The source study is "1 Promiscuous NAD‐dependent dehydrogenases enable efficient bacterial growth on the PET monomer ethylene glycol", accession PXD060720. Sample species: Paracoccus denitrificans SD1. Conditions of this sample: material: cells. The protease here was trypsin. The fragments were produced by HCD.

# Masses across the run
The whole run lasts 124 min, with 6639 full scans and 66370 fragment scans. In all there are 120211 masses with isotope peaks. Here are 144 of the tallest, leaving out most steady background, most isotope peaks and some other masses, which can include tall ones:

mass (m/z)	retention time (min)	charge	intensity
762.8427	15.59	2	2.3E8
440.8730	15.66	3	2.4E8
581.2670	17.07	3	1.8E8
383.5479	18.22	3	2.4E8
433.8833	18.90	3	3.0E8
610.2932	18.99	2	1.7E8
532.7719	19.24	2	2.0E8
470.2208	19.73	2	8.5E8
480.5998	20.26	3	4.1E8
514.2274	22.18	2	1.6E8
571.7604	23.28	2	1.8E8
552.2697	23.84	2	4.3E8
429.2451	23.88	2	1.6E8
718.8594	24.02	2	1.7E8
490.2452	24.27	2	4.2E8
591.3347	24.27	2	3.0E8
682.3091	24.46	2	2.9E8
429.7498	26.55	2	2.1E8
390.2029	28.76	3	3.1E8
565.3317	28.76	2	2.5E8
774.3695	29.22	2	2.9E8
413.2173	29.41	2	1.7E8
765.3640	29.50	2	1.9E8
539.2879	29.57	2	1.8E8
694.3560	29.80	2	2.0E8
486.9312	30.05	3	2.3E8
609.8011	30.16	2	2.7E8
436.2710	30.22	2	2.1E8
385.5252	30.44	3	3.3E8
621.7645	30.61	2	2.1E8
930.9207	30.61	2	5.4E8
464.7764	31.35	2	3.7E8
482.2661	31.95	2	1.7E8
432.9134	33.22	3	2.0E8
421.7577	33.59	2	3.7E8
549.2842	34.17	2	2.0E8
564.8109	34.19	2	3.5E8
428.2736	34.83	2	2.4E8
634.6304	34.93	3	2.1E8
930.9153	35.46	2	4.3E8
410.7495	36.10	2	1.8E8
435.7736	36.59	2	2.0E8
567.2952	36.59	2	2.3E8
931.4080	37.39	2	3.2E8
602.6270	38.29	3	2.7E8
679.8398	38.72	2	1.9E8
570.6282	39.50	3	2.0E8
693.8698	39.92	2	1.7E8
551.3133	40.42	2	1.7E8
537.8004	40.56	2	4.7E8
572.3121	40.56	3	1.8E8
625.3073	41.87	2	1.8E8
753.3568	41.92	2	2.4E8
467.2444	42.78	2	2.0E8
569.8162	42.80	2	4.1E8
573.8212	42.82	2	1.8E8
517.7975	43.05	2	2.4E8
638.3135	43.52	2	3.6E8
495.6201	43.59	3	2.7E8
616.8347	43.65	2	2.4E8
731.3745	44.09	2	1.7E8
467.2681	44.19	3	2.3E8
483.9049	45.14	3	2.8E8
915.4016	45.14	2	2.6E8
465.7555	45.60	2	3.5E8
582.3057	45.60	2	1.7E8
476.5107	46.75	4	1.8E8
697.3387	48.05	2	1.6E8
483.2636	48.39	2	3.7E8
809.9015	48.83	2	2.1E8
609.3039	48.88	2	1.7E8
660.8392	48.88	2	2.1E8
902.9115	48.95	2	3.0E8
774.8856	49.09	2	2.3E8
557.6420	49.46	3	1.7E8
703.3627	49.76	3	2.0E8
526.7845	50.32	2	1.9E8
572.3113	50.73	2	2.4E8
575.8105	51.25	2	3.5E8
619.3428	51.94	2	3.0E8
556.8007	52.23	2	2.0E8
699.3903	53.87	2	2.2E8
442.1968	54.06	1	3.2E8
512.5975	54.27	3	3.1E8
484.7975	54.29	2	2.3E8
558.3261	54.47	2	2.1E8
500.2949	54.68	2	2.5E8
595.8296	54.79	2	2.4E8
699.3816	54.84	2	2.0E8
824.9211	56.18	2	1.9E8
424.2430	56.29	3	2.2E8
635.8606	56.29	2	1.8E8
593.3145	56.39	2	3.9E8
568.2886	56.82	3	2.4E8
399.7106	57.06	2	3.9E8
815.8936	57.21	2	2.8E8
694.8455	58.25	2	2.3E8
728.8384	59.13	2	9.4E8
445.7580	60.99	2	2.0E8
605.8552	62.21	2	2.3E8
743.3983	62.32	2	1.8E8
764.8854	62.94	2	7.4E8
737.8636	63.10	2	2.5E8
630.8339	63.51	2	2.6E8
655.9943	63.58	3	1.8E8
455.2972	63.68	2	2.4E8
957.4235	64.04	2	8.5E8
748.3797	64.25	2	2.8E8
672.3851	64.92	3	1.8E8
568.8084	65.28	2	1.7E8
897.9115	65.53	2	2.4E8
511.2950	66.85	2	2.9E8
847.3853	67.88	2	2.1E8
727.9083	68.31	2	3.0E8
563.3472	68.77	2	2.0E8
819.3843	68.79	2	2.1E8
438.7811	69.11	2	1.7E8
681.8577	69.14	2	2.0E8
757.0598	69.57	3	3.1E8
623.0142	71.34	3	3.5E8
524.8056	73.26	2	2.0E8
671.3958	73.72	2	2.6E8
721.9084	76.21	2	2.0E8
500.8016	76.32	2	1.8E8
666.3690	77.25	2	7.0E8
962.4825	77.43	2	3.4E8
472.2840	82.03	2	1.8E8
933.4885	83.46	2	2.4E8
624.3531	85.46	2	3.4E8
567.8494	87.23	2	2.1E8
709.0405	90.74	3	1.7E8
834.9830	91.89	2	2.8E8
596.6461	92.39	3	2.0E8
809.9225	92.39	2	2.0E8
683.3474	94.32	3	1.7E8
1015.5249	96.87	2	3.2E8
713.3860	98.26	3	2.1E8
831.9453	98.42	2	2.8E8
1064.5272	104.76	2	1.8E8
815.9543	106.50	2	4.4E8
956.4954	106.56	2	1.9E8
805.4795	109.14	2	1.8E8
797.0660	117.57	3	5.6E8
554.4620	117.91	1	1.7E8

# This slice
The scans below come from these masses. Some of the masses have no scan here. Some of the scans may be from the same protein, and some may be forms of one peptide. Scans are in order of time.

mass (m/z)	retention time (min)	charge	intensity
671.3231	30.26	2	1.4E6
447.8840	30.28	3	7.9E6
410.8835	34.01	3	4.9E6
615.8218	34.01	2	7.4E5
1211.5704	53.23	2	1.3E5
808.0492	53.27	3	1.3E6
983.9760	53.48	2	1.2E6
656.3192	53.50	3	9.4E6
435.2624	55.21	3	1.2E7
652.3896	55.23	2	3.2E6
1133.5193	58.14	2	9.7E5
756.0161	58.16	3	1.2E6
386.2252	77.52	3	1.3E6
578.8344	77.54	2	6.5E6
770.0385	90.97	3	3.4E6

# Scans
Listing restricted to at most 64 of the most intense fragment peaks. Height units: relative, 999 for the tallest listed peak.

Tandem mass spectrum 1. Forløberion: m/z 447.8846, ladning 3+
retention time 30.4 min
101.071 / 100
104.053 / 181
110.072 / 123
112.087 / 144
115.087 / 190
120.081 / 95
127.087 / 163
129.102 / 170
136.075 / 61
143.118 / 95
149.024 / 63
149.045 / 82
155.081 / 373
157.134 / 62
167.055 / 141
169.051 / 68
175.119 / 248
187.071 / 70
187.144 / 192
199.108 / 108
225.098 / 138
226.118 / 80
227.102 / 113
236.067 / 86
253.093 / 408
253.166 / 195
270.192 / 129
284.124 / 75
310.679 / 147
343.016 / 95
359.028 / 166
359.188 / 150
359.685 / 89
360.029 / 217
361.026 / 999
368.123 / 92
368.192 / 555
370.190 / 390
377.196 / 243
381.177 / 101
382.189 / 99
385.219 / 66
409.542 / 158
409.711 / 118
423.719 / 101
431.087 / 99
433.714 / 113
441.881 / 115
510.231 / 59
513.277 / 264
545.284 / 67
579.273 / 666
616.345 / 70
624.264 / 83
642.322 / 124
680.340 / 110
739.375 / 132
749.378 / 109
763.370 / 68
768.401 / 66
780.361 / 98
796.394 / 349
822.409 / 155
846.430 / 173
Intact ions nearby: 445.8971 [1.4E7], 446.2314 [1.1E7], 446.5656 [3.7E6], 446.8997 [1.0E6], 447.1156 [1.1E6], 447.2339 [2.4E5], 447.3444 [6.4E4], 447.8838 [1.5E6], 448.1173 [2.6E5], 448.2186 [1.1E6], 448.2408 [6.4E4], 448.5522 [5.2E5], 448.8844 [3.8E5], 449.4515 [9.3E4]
Top candidate: DHDKPGIMAAMR
ID confidence: secure, 99%
Close rivals: none close
Peak annotations: {"imm M": 104.053, "imm H": 110.072, "imm R-NH3": 112.087, "y1": 175.119, "a2": 225.098, "b2": 253.093, "y3-H2O": 359.188, "b3": 368.123, "y3": 377.196, "b7 2+": 382.189, "y11 3+": 409.542, "y8 2+": 423.719, "p-H2O 3+": 441.881, "b10-NH3 2+": 510.231, "y10 2+": 545.284, "y5": 579.273, "y7": 749.378, "b7": 763.370, "y8": 846.430}

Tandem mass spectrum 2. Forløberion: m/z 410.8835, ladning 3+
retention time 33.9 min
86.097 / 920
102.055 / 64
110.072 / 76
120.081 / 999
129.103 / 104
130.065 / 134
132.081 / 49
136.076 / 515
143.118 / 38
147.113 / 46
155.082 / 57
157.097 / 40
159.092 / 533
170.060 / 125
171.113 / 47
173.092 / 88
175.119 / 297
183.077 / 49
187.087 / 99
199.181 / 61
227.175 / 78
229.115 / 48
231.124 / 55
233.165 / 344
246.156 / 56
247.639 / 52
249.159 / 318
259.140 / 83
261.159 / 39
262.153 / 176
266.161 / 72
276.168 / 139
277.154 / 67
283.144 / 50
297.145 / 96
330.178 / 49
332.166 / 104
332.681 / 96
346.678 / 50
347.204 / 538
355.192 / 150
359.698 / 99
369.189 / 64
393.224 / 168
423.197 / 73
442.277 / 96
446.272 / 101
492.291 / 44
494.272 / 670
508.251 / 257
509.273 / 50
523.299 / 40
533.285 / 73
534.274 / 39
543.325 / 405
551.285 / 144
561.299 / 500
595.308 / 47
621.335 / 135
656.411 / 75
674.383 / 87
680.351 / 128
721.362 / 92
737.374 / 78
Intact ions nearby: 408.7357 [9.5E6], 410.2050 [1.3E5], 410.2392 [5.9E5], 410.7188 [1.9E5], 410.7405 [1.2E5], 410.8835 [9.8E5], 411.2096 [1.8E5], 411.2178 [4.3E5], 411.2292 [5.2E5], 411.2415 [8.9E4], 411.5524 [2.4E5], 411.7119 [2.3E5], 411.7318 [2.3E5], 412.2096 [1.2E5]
Top candidate: KHEGVWFATR
ID confidence: secure, 99%
Close rivals: none close
Peak annotations: {"imm E": 102.055, "imm H": 110.072, "imm F": 120.081, "imm W": 159.092, "y1": 175.119, "y4 2+": 247.639, "y2-NH3": 259.140, "b2": 266.161, "y2": 276.168, "y3-NH3": 330.178, "y5-NH3 2+": 332.166, "y3": 347.204, "b6 2+": 369.189, "int(HEGV)": 423.197, "y4": 494.272, "b5-H2O": 533.285, "y5": 680.351, "b6": 737.374}

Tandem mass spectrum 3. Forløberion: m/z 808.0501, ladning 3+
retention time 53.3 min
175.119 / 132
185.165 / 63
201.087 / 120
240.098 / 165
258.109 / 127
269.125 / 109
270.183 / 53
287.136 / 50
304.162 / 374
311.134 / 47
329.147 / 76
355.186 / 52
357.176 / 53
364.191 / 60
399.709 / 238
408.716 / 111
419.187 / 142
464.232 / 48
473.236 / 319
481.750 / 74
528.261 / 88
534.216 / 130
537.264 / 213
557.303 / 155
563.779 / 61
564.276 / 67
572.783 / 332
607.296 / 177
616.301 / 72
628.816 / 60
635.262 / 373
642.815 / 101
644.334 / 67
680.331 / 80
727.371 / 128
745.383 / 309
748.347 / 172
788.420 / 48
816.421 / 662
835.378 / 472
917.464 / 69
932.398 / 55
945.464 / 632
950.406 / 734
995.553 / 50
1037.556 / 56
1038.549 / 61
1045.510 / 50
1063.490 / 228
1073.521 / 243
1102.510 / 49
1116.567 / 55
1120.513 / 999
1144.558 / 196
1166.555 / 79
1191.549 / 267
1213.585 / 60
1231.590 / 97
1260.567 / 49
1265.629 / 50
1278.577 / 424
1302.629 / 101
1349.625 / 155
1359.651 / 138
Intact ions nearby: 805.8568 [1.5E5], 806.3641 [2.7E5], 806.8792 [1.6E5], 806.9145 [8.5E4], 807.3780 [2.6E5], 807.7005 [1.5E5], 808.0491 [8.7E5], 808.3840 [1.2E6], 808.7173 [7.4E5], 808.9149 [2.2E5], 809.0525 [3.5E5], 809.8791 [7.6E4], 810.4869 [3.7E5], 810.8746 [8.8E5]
Top candidate: RLTADSTAEQASAGLDSLTDDER
ID confidence: secure, 99%
Close rivals: none close
Peak annotations: {"y1": 175.119, "int(AE)": 201.087, "int(EQ-H2O)": 240.098, "int(EQ)": 258.109, "y2-NH3": 287.136, "y2": 304.162, "int(AEQ-H2O)": 311.134, "int(AEQ)": 329.147, "int(AGLD)": 357.176, "b7-H2O 2+": 364.191, "b8-H2O 2+": 399.709, "b8 2+": 408.716, "y3": 419.187, "b9-H2O 2+": 464.232, "b9 2+": 473.236, "b10-H2O 2+": 528.261, "y4": 534.216, "b10 2+": 537.264, "b5": 557.303, "b11-H2O 2+": 563.779, "b11-H2O 2+ 13C": 564.276, "b11 2+": 572.783, "b12-H2O 2+": 607.296, "b12 2+": 616.301, "y5": 635.262, "b13-H2O 2+": 642.815, "b6": 644.334, "b14 2+": 680.331, "b7-H2O": 727.371, "b7": 745.383, "y6": 748.347, "b8": 816.421, "y7": 835.378, "a9": 917.464, "y8-H2O": 932.398, "b9": 945.464, "y8": 950.406, "y9": 1063.490, "b10": 1073.521, "y10-H2O": 1102.510, "a11": 1116.567, "y10": 1120.513, "b11": 1144.558, "y11": 1191.549, "b12-H2O": 1213.585, "b12": 1231.590, "y12-H2O": 1260.567, "y12": 1278.577, "b13": 1302.629, "y13": 1349.625, "b14": 1359.651}

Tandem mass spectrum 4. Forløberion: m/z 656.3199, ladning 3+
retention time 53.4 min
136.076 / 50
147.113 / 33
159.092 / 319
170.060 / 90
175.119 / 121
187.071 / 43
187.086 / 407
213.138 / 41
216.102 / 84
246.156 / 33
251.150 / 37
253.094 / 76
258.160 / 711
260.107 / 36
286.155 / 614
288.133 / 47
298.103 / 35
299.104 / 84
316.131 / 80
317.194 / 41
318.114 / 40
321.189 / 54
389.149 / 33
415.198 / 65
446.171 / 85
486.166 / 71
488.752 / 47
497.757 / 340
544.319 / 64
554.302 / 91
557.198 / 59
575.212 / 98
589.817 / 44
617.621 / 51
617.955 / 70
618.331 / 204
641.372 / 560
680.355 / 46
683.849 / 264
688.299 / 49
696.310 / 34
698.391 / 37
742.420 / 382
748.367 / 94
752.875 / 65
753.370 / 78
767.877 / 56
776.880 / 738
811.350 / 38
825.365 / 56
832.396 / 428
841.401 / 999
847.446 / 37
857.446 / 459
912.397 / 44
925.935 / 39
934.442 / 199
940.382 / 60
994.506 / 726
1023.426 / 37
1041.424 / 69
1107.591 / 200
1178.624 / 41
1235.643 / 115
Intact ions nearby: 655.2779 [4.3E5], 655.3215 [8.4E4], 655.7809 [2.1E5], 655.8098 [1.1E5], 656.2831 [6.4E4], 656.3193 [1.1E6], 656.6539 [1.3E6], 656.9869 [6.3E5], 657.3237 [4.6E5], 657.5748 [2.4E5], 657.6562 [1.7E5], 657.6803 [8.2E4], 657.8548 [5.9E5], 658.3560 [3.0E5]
Top candidate: VWEGEMGAIHDTPGGLAAR
ID confidence: secure, 99%
Close rivals: none close
Peak annotations: {"imm W": 159.092, "y1": 175.119, "int(EG)": 187.071, "y2": 246.156, "int(IH)": 251.150, "int(HD)": 253.094, "a2": 258.160, "int(MGA)": 260.107, "b2": 286.155, "int(WE-CO)": 288.133, "int(WE)": 316.131, "y3": 317.194, "int(GEM)": 318.114, "y7 2+": 321.189, "int(EMGA)": 389.149, "b3": 415.198, "y10-H2O 2+": 488.752, "y10 2+": 497.757, "y6": 544.319, "y11 2+": 554.302, "y12 2+": 589.817, "y13 2+": 618.331, "y7": 641.372, "y14 2+": 683.849, "y8": 742.420, "y15 2+": 748.367, "y16-H2O 2+": 767.877, "y16 2+": 776.880, "y17-H2O 2+": 832.396, "y17 2+": 841.401, "y9": 857.446, "y18-NH3 2+": 925.935, "y18 2+": 934.442, "y10": 994.506, "y11": 1107.591, "y12": 1178.624, "y13": 1235.643}

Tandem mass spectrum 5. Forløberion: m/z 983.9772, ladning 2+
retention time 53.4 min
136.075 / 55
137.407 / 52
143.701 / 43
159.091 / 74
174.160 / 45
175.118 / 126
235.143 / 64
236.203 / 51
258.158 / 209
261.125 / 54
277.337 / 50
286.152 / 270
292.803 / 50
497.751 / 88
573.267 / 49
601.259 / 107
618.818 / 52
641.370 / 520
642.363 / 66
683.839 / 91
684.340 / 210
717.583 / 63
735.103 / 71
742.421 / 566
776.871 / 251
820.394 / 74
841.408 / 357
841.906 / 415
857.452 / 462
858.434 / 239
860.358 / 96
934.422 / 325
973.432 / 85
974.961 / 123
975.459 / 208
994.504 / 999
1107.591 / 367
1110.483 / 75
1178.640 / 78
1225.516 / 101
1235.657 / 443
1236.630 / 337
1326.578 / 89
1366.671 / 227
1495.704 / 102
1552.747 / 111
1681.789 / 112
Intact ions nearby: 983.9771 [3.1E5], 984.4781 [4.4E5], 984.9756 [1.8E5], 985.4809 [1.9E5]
Same neutral mass as scan 4, in a different charge state and at about the same time. The peaks in common include that scan's y10, y10 2+, y11, y12, y13, y14 2+, y16 2+ and y17 2+.
Top candidate: VWEGEMGAIHDTPGGLAAR
ID confidence: secure, 99%
Close rivals: none close
Peak annotations: {"imm W": 159.091, "y1": 175.118, "a2": 258.158, "b2": 286.152, "y10 2+": 497.751, "a5": 573.267, "b5": 601.259, "y7": 641.370, "y14 2+": 683.839, "y8": 742.421, "y16 2+": 776.871, "y17 2+": 841.408, "y17 2+ 13C": 841.906, "y9": 857.452, "b8": 860.358, "b9": 973.432, "p-H2O 2+": 974.961, "p-NH3 2+": 975.459, "y10": 994.504, "y11": 1107.591, "b10": 1110.483, "y12": 1178.640, "b11": 1225.516, "y13": 1235.657, "b12": 1326.578, "y14": 1366.671, "y15": 1495.704, "y16": 1552.747, "y17": 1681.789}

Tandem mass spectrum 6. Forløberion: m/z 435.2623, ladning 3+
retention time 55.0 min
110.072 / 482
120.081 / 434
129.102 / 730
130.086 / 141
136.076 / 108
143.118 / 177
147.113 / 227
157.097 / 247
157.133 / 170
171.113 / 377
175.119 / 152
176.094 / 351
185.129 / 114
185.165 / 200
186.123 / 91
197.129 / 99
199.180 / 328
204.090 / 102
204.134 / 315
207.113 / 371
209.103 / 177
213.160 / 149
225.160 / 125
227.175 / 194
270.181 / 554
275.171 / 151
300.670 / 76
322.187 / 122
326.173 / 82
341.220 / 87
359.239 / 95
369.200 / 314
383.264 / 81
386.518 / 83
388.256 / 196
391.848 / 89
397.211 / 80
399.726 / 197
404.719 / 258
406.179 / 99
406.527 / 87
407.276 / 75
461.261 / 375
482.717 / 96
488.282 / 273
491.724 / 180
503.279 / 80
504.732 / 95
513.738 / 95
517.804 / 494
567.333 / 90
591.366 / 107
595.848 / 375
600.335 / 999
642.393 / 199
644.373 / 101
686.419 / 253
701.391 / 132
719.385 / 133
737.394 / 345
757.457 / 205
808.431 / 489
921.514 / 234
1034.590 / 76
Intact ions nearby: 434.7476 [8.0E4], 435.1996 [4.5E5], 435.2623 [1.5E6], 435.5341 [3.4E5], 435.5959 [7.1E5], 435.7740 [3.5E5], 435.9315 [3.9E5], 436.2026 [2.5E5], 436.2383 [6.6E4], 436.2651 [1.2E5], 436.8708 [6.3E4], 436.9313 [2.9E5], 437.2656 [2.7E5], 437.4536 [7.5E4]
Top candidate: LGVLLAHPDLAGK
ID confidence: secure, 99%
Close rivals: none close
Peak annotations: {"imm H": 110.072, "y1-H2O": 129.102, "y1-NH3": 130.086, "a2": 143.118, "y1": 147.113, "int(GV)": 157.097, "int(LA-CO)": 157.133, "b2": 171.113, "int(LA)": 185.129, "int(VL-CO)": 185.165, "y2-H2O": 186.123, "int(LL-CO)": 199.180, "y2": 204.134, "int(AH)": 209.103, "int(VL)": 213.160, "int(LL)": 227.175, "b3": 270.181, "y3": 275.171, "y6 2+": 300.670, "int(LAH)": 322.187, "int(PDL)": 326.173, "y7 2+": 369.200, "b4": 383.264, "y4": 388.256, "int(PDLA)": 397.211, "y8 2+": 404.719, "y9 2+": 461.261, "y5": 503.279, "y10 2+": 517.804, "y11 2+": 567.333, "y12 2+": 595.848, "y6": 600.335, "y7-H2O": 719.385, "y7": 737.394, "y8": 808.431, "y9": 921.514, "y10": 1034.590}

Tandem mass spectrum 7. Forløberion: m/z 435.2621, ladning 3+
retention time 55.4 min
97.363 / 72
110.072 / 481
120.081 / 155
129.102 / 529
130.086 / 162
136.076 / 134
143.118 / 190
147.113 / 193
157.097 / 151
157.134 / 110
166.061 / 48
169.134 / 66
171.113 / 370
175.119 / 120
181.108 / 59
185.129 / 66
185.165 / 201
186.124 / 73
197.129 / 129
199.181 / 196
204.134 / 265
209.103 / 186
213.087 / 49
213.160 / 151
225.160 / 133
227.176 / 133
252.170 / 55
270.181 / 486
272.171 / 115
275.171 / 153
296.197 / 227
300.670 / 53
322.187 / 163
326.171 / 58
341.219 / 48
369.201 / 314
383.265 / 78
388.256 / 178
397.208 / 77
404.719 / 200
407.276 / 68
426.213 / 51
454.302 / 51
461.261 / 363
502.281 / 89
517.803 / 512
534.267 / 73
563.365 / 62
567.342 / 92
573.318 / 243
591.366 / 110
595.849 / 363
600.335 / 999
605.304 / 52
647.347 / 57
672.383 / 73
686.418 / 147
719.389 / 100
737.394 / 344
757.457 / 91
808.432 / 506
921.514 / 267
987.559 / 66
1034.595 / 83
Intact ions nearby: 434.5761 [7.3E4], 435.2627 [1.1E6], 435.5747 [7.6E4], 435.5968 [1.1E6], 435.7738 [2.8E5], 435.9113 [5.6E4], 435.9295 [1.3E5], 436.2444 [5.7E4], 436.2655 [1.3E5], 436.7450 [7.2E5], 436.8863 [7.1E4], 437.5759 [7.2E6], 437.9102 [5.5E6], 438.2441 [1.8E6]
Same precursor as scan 6 and at about the same time. Recurring here: scan 6's y8, y8 2+, y9, y9 2+, y10, y10 2+, y11 2+ and y12 2+.
Top candidate: LGVLLAHPDLAGK
ID confidence: secure, 99%
Close rivals: none close
Peak annotations: {"imm H": 110.072, "y1-H2O": 129.102, "y1-NH3": 130.086, "a2": 143.118, "y1": 147.113, "int(GV)": 157.097, "int(LA-CO)": 157.134, "b2": 171.113, "int(AH-CO)": 181.108, "int(LA)": 185.129, "int(VL-CO)": 185.165, "y2-H2O": 186.124, "int(LL-CO)": 199.181, "y2": 204.134, "int(AH)": 209.103, "int(PD)": 213.087, "int(VL)": 213.160, "int(LL)": 227.176, "b3-H2O": 252.170, "b3": 270.181, "y3": 275.171, "y6 2+": 300.670, "int(LAH)": 322.187, "int(PDL)": 326.171, "y7 2+": 369.201, "b4": 383.265, "y4": 388.256, "int(PDLA)": 397.208, "y8 2+": 404.719, "y9 2+": 461.261, "y10 2+": 517.803, "y11 2+": 567.342, "y12 2+": 595.849, "y6": 600.335, "y7-H2O": 719.389, "y7": 737.394, "y8": 808.432, "y9": 921.514, "y10": 1034.595}

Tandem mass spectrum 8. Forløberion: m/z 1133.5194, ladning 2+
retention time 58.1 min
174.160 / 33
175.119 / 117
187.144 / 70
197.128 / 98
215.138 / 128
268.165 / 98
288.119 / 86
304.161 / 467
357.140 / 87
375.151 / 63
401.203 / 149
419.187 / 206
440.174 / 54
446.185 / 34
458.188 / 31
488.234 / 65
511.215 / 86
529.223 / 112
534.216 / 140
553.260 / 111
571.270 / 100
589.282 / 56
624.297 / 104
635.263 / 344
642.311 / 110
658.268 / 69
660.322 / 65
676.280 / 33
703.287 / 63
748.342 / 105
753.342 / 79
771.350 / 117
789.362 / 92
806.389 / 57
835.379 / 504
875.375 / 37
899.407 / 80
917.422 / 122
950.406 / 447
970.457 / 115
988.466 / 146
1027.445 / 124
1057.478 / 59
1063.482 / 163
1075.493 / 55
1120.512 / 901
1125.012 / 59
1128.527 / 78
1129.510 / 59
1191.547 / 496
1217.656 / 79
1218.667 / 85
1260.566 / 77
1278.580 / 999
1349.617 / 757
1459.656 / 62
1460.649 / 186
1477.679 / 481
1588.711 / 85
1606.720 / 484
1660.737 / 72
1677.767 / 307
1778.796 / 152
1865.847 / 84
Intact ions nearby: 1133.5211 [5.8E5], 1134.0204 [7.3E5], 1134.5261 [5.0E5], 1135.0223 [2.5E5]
Against scan 3, the neutral mass is about 156.10 Da lighter. Recurring here: that scan's y6, y7, y8, y9, y10, y11, y12 and y13. Moved by the same mass: scan 3's b5 to 401.203 (b4 here), b6 to 488.234 (b5 here), b7 to 589.282 (b6 here), b8 to 660.322 (b7 here), b9 to 789.362 (b8 here).
Top candidate: LTADSTAEQASAGLDSLTDDER
ID confidence: secure, 99%
Close rivals: none close
Peak annotations: {"y1": 175.119, "a2": 187.144, "b2-H2O": 197.128, "b2": 215.138, "b3-H2O": 268.165, "int(TAD)": 288.119, "y2": 304.161, "int(TADS)": 375.151, "b4": 401.203, "y3": 419.187, "b5": 488.234, "y4": 534.216, "b6-H2O": 571.270, "b6": 589.282, "y5": 635.263, "b7-H2O": 642.311, "b7": 660.322, "y6": 748.342, "b8-H2O": 771.350, "b8": 789.362, "y7": 835.379, "b9-H2O": 899.407, "b9": 917.422, "y8": 950.406, "b10-H2O": 970.457, "b10": 988.466, "b11-H2O": 1057.478, "y9": 1063.482, "b11": 1075.493, "y10": 1120.512, "p-NH3 2+": 1125.012, "b12-H2O": 1128.527, "b12-NH3": 1129.510, "y11": 1191.547, "y12-H2O": 1260.566, "y12": 1278.580, "y13": 1349.617, "y14-H2O": 1459.656, "y14-NH3": 1460.649, "y14": 1477.679, "y15-H2O": 1588.711, "y15": 1606.720, "y16-NH3": 1660.737, "y16": 1677.767, "y17": 1778.796, "y18": 1865.847}

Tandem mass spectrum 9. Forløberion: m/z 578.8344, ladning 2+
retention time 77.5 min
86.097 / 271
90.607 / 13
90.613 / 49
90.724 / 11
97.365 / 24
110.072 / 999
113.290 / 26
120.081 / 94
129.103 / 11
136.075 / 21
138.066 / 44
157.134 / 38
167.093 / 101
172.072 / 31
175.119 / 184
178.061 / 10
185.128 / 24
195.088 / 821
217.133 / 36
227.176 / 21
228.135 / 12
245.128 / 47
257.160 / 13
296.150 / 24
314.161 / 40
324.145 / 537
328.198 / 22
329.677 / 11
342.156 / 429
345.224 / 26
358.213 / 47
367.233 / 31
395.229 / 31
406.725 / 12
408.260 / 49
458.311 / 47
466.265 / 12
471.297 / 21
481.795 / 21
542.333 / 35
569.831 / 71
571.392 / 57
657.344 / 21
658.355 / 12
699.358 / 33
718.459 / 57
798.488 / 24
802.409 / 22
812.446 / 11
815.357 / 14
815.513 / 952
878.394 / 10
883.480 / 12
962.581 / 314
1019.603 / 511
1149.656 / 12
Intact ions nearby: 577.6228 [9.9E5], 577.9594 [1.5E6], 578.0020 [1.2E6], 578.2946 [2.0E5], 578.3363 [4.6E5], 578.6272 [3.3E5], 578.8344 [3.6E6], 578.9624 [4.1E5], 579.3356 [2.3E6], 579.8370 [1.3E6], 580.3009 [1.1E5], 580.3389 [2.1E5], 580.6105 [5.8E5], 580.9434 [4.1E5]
Top candidate: HGFPFIIAVR
ID confidence: secure, 99%
Close rivals: none close
Peak annotations: {"imm L/I": 86.097, "imm H": 110.072, "imm F": 120.081, "int(IA-CO)": 157.134, "a2": 167.093, "y1": 175.119, "int(IA)": 185.128, "b2": 195.088, "int(FP-CO)": 217.133, "int(II)": 227.176, "int(FP)": 245.128, "y2-NH3": 257.160, "a3": 314.161, "b3-H2O": 324.145, "y3-NH3": 328.198, "b3": 342.156, "y3": 345.224, "int(PFI)": 358.213, "b7 2+": 406.725, "y7 2+": 408.260, "y4": 458.311, "int(PFII)": 471.297, "y8 2+": 481.795, "int(PFIIA)": 542.333, "p-H2O 2+": 569.831, "y5": 571.392, "b6": 699.358, "y6": 718.459, "y7-NH3": 798.488, "b7": 812.446, "y7": 815.513, "b8": 883.480, "y8": 962.581, "y9": 1019.603}

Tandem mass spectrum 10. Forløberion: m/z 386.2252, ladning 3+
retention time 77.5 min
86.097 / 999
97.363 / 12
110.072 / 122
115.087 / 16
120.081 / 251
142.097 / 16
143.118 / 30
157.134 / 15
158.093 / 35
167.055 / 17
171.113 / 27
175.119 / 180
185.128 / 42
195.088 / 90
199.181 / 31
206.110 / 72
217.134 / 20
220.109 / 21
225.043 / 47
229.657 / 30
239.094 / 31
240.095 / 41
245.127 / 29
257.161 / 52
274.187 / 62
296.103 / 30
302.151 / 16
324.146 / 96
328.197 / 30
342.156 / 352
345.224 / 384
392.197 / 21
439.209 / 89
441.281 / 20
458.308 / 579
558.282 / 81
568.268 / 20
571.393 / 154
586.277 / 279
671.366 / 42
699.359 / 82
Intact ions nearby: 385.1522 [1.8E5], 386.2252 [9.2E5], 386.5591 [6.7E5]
Same neutral mass as scan 9, in a different charge state and at about the same time. Recurring here: that scan's b2, b3, b6, y1, y3, y4 and y5.
Top candidate: HGFPFIIAVR
ID confidence: secure, 99%
Close rivals: none close
Peak annotations: {"imm L/I": 86.097, "imm H": 110.072, "imm F": 120.081, "int(AV-CO)": 143.118, "int(IA-CO)": 157.134, "y1-NH3": 158.093, "int(AV)": 171.113, "y1": 175.119, "int(IA)": 185.128, "b2": 195.088, "int(FP-CO)": 217.134, "b4 2+": 220.109, "y4 2+": 229.657, "int(FP)": 245.127, "y2-NH3": 257.161, "y2": 274.187, "int(GFP)": 302.151, "b3-H2O": 324.146, "y3-NH3": 328.197, "b3": 342.156, "y3": 345.224, "int(FPF)": 392.197, "b4": 439.209, "y4-NH3": 441.281, "y4": 458.308, "a5": 558.282, "b5-H2O": 568.268, "y5": 571.393, "b5": 586.277, "a6": 671.366, "b6": 699.359}

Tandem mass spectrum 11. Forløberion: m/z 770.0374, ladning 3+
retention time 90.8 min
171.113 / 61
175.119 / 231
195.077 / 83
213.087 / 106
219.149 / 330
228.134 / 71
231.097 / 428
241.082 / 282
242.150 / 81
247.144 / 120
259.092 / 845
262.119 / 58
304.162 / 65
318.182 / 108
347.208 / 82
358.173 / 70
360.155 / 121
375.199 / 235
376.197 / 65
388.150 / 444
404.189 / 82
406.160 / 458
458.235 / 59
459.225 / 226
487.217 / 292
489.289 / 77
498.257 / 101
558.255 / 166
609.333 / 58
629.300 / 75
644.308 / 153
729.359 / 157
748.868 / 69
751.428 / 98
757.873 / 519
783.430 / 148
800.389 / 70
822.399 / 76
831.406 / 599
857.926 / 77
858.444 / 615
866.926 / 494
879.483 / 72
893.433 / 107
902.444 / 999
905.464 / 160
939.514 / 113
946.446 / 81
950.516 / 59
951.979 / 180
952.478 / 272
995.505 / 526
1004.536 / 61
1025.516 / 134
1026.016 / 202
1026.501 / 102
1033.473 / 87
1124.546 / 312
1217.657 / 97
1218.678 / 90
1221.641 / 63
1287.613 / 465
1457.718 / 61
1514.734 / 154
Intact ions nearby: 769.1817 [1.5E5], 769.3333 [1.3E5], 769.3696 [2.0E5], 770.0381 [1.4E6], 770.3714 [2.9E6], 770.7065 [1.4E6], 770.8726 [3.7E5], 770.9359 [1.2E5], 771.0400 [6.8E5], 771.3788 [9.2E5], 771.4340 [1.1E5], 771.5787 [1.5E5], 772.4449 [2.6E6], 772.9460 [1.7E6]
Top candidate: EEFVAAFGGIYEHSPWIAER
ID confidence: secure, 99%
Close rivals: none close
Peak annotations: {"int(VA)": 171.113, "y1": 175.119, "int(FV-CO)": 219.149, "int(GGI)": 228.134, "a2": 231.097, "b2-H2O": 241.082, "int(VAA)": 242.150, "int(FV)": 247.144, "b2": 259.092, "int(FGG)": 262.119, "y2": 304.162, "int(FVA)": 318.182, "y3-NH3": 358.173, "y3": 375.199, "b3-H2O": 388.150, "b3": 406.160, "b4-H2O": 487.217, "y8 2+": 498.257, "b5-H2O": 558.255, "y10 2+": 644.308, "y12 2+": 729.359, "y13-H2O 2+": 748.868, "y13 2+": 757.873, "y14-H2O 2+": 822.399, "y14 2+": 831.406, "y15-H2O 2+": 857.926, "y7": 858.444, "y15 2+": 866.926, "y16-H2O 2+": 893.433, "y16 2+": 902.444, "y17 2+": 951.979, "y17 2+ 13C": 952.478, "y8": 995.505, "y18 2+": 1025.516, "y18 2+ 13C": 1026.016, "y9": 1124.546, "y10": 1287.613, "y12": 1457.718, "y13": 1514.734}

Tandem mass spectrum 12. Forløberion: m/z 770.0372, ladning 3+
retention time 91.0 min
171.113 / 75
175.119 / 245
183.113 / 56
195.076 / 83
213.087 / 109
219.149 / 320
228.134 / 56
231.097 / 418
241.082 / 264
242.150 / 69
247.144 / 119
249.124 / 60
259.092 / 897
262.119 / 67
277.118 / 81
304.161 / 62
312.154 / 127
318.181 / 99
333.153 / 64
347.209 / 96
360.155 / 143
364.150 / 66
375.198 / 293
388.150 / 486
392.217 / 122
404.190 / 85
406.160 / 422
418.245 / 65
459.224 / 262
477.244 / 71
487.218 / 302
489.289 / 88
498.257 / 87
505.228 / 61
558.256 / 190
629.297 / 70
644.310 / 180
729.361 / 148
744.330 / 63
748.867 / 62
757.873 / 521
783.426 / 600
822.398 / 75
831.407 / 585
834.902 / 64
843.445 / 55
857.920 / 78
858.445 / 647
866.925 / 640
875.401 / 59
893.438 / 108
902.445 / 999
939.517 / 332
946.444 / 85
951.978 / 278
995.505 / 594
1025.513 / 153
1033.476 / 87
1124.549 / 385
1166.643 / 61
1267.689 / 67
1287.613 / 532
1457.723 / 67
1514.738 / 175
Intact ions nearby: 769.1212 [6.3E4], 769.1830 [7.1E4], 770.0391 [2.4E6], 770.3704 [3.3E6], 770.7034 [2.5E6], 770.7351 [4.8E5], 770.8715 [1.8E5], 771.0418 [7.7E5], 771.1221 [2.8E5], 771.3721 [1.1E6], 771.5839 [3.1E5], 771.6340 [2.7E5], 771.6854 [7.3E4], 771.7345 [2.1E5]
Same precursor as scan 11 and at about the same time. Shared peaks include scan 11's y12 2+, y13, y13 2+, y14 2+, y15 2+, y16 2+, y17 2+ and y18 2+.
Top candidate: EEFVAAFGGIYEHSPWIAER
ID confidence: secure, 99%
Close rivals: none close
Peak annotations: {"int(VA)": 171.113, "y1": 175.119, "int(FV-CO)": 219.149, "int(GGI)": 228.134, "a2": 231.097, "b2-H2O": 241.082, "int(VAA)": 242.150, "int(FV)": 247.144, "int(EF-CO)": 249.124, "b2": 259.092, "int(FGG)": 262.119, "int(EF)": 277.118, "y2": 304.161, "int(FVA)": 318.181, "int(AFGG)": 333.153, "y3": 375.198, "b3-H2O": 388.150, "b3": 406.160, "b4-H2O": 487.218, "y8 2+": 498.257, "b4": 505.228, "b5-H2O": 558.256, "b6-H2O": 629.297, "y10 2+": 644.310, "y12 2+": 729.361, "y13-H2O 2+": 748.867, "y13 2+": 757.873, "y14-H2O 2+": 822.398, "y14 2+": 831.407, "y15-H2O 2+": 857.920, "y7": 858.445, "y15 2+": 866.925, "y16-H2O 2+": 893.438, "y16 2+": 902.445, "y17 2+": 951.978, "y8": 995.505, "y18 2+": 1025.513, "y9": 1124.549, "y10": 1287.613, "y12": 1457.723, "y13": 1514.738}
Probably co-isolated: LSEFFM(ox)TGLTNIGVPNHFIR, charge 3, m/z 770.40; its peaks: y6 783.426, y8 939.517, y10 1166.643, y11 1267.689

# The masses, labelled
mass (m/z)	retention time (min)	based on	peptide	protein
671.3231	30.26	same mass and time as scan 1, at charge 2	DHDKPGIMAAMR	Chitooligosaccharide deacetylase (A1B8L7)
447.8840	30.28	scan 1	DHDKPGIMAAMR	Chitooligosaccharide deacetylase (A1B8L7)
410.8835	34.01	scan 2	KHEGVWFATR	Chitooligosaccharide deacetylase (A1B8L7)
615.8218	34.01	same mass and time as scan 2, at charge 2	KHEGVWFATR	Chitooligosaccharide deacetylase (A1B8L7)
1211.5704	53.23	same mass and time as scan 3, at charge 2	RLTADSTAEQASAGLDSLTDDER	Chitooligosaccharide deacetylase (A1B8L7)
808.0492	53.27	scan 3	RLTADSTAEQASAGLDSLTDDER	Chitooligosaccharide deacetylase (A1B8L7)
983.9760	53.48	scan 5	VWEGEMGAIHDTPGGLAAR	Chitooligosaccharide deacetylase (A1B8L7)
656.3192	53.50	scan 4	VWEGEMGAIHDTPGGLAAR	Chitooligosaccharide deacetylase (A1B8L7)
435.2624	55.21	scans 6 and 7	LGVLLAHPDLAGK	Chitooligosaccharide deacetylase (A1B8L7)
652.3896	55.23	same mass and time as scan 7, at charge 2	LGVLLAHPDLAGK	Chitooligosaccharide deacetylase (A1B8L7)
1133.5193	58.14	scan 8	LTADSTAEQASAGLDSLTDDER	Chitooligosaccharide deacetylase (A1B8L7)
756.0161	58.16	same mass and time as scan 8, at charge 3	LTADSTAEQASAGLDSLTDDER	Chitooligosaccharide deacetylase (A1B8L7)
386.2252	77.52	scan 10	HGFPFIIAVR	Chitooligosaccharide deacetylase (A1B8L7)
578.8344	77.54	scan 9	HGFPFIIAVR	Chitooligosaccharide deacetylase (A1B8L7)
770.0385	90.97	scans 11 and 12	EEFVAAFGGIYEHSPWIAER	Chitooligosaccharide deacetylase (A1B8L7)

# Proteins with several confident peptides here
- Scans 1, 2, 3, 4, 5, 6, 7, 8, 9, 10, 11 and 12: 8 peptides of Chitooligosaccharide deacetylase (Pden_3795, A1B8L7). These scans cover residues 276-285, 310-348, 362-374, 380-402 and 416-437 of its 470 residues.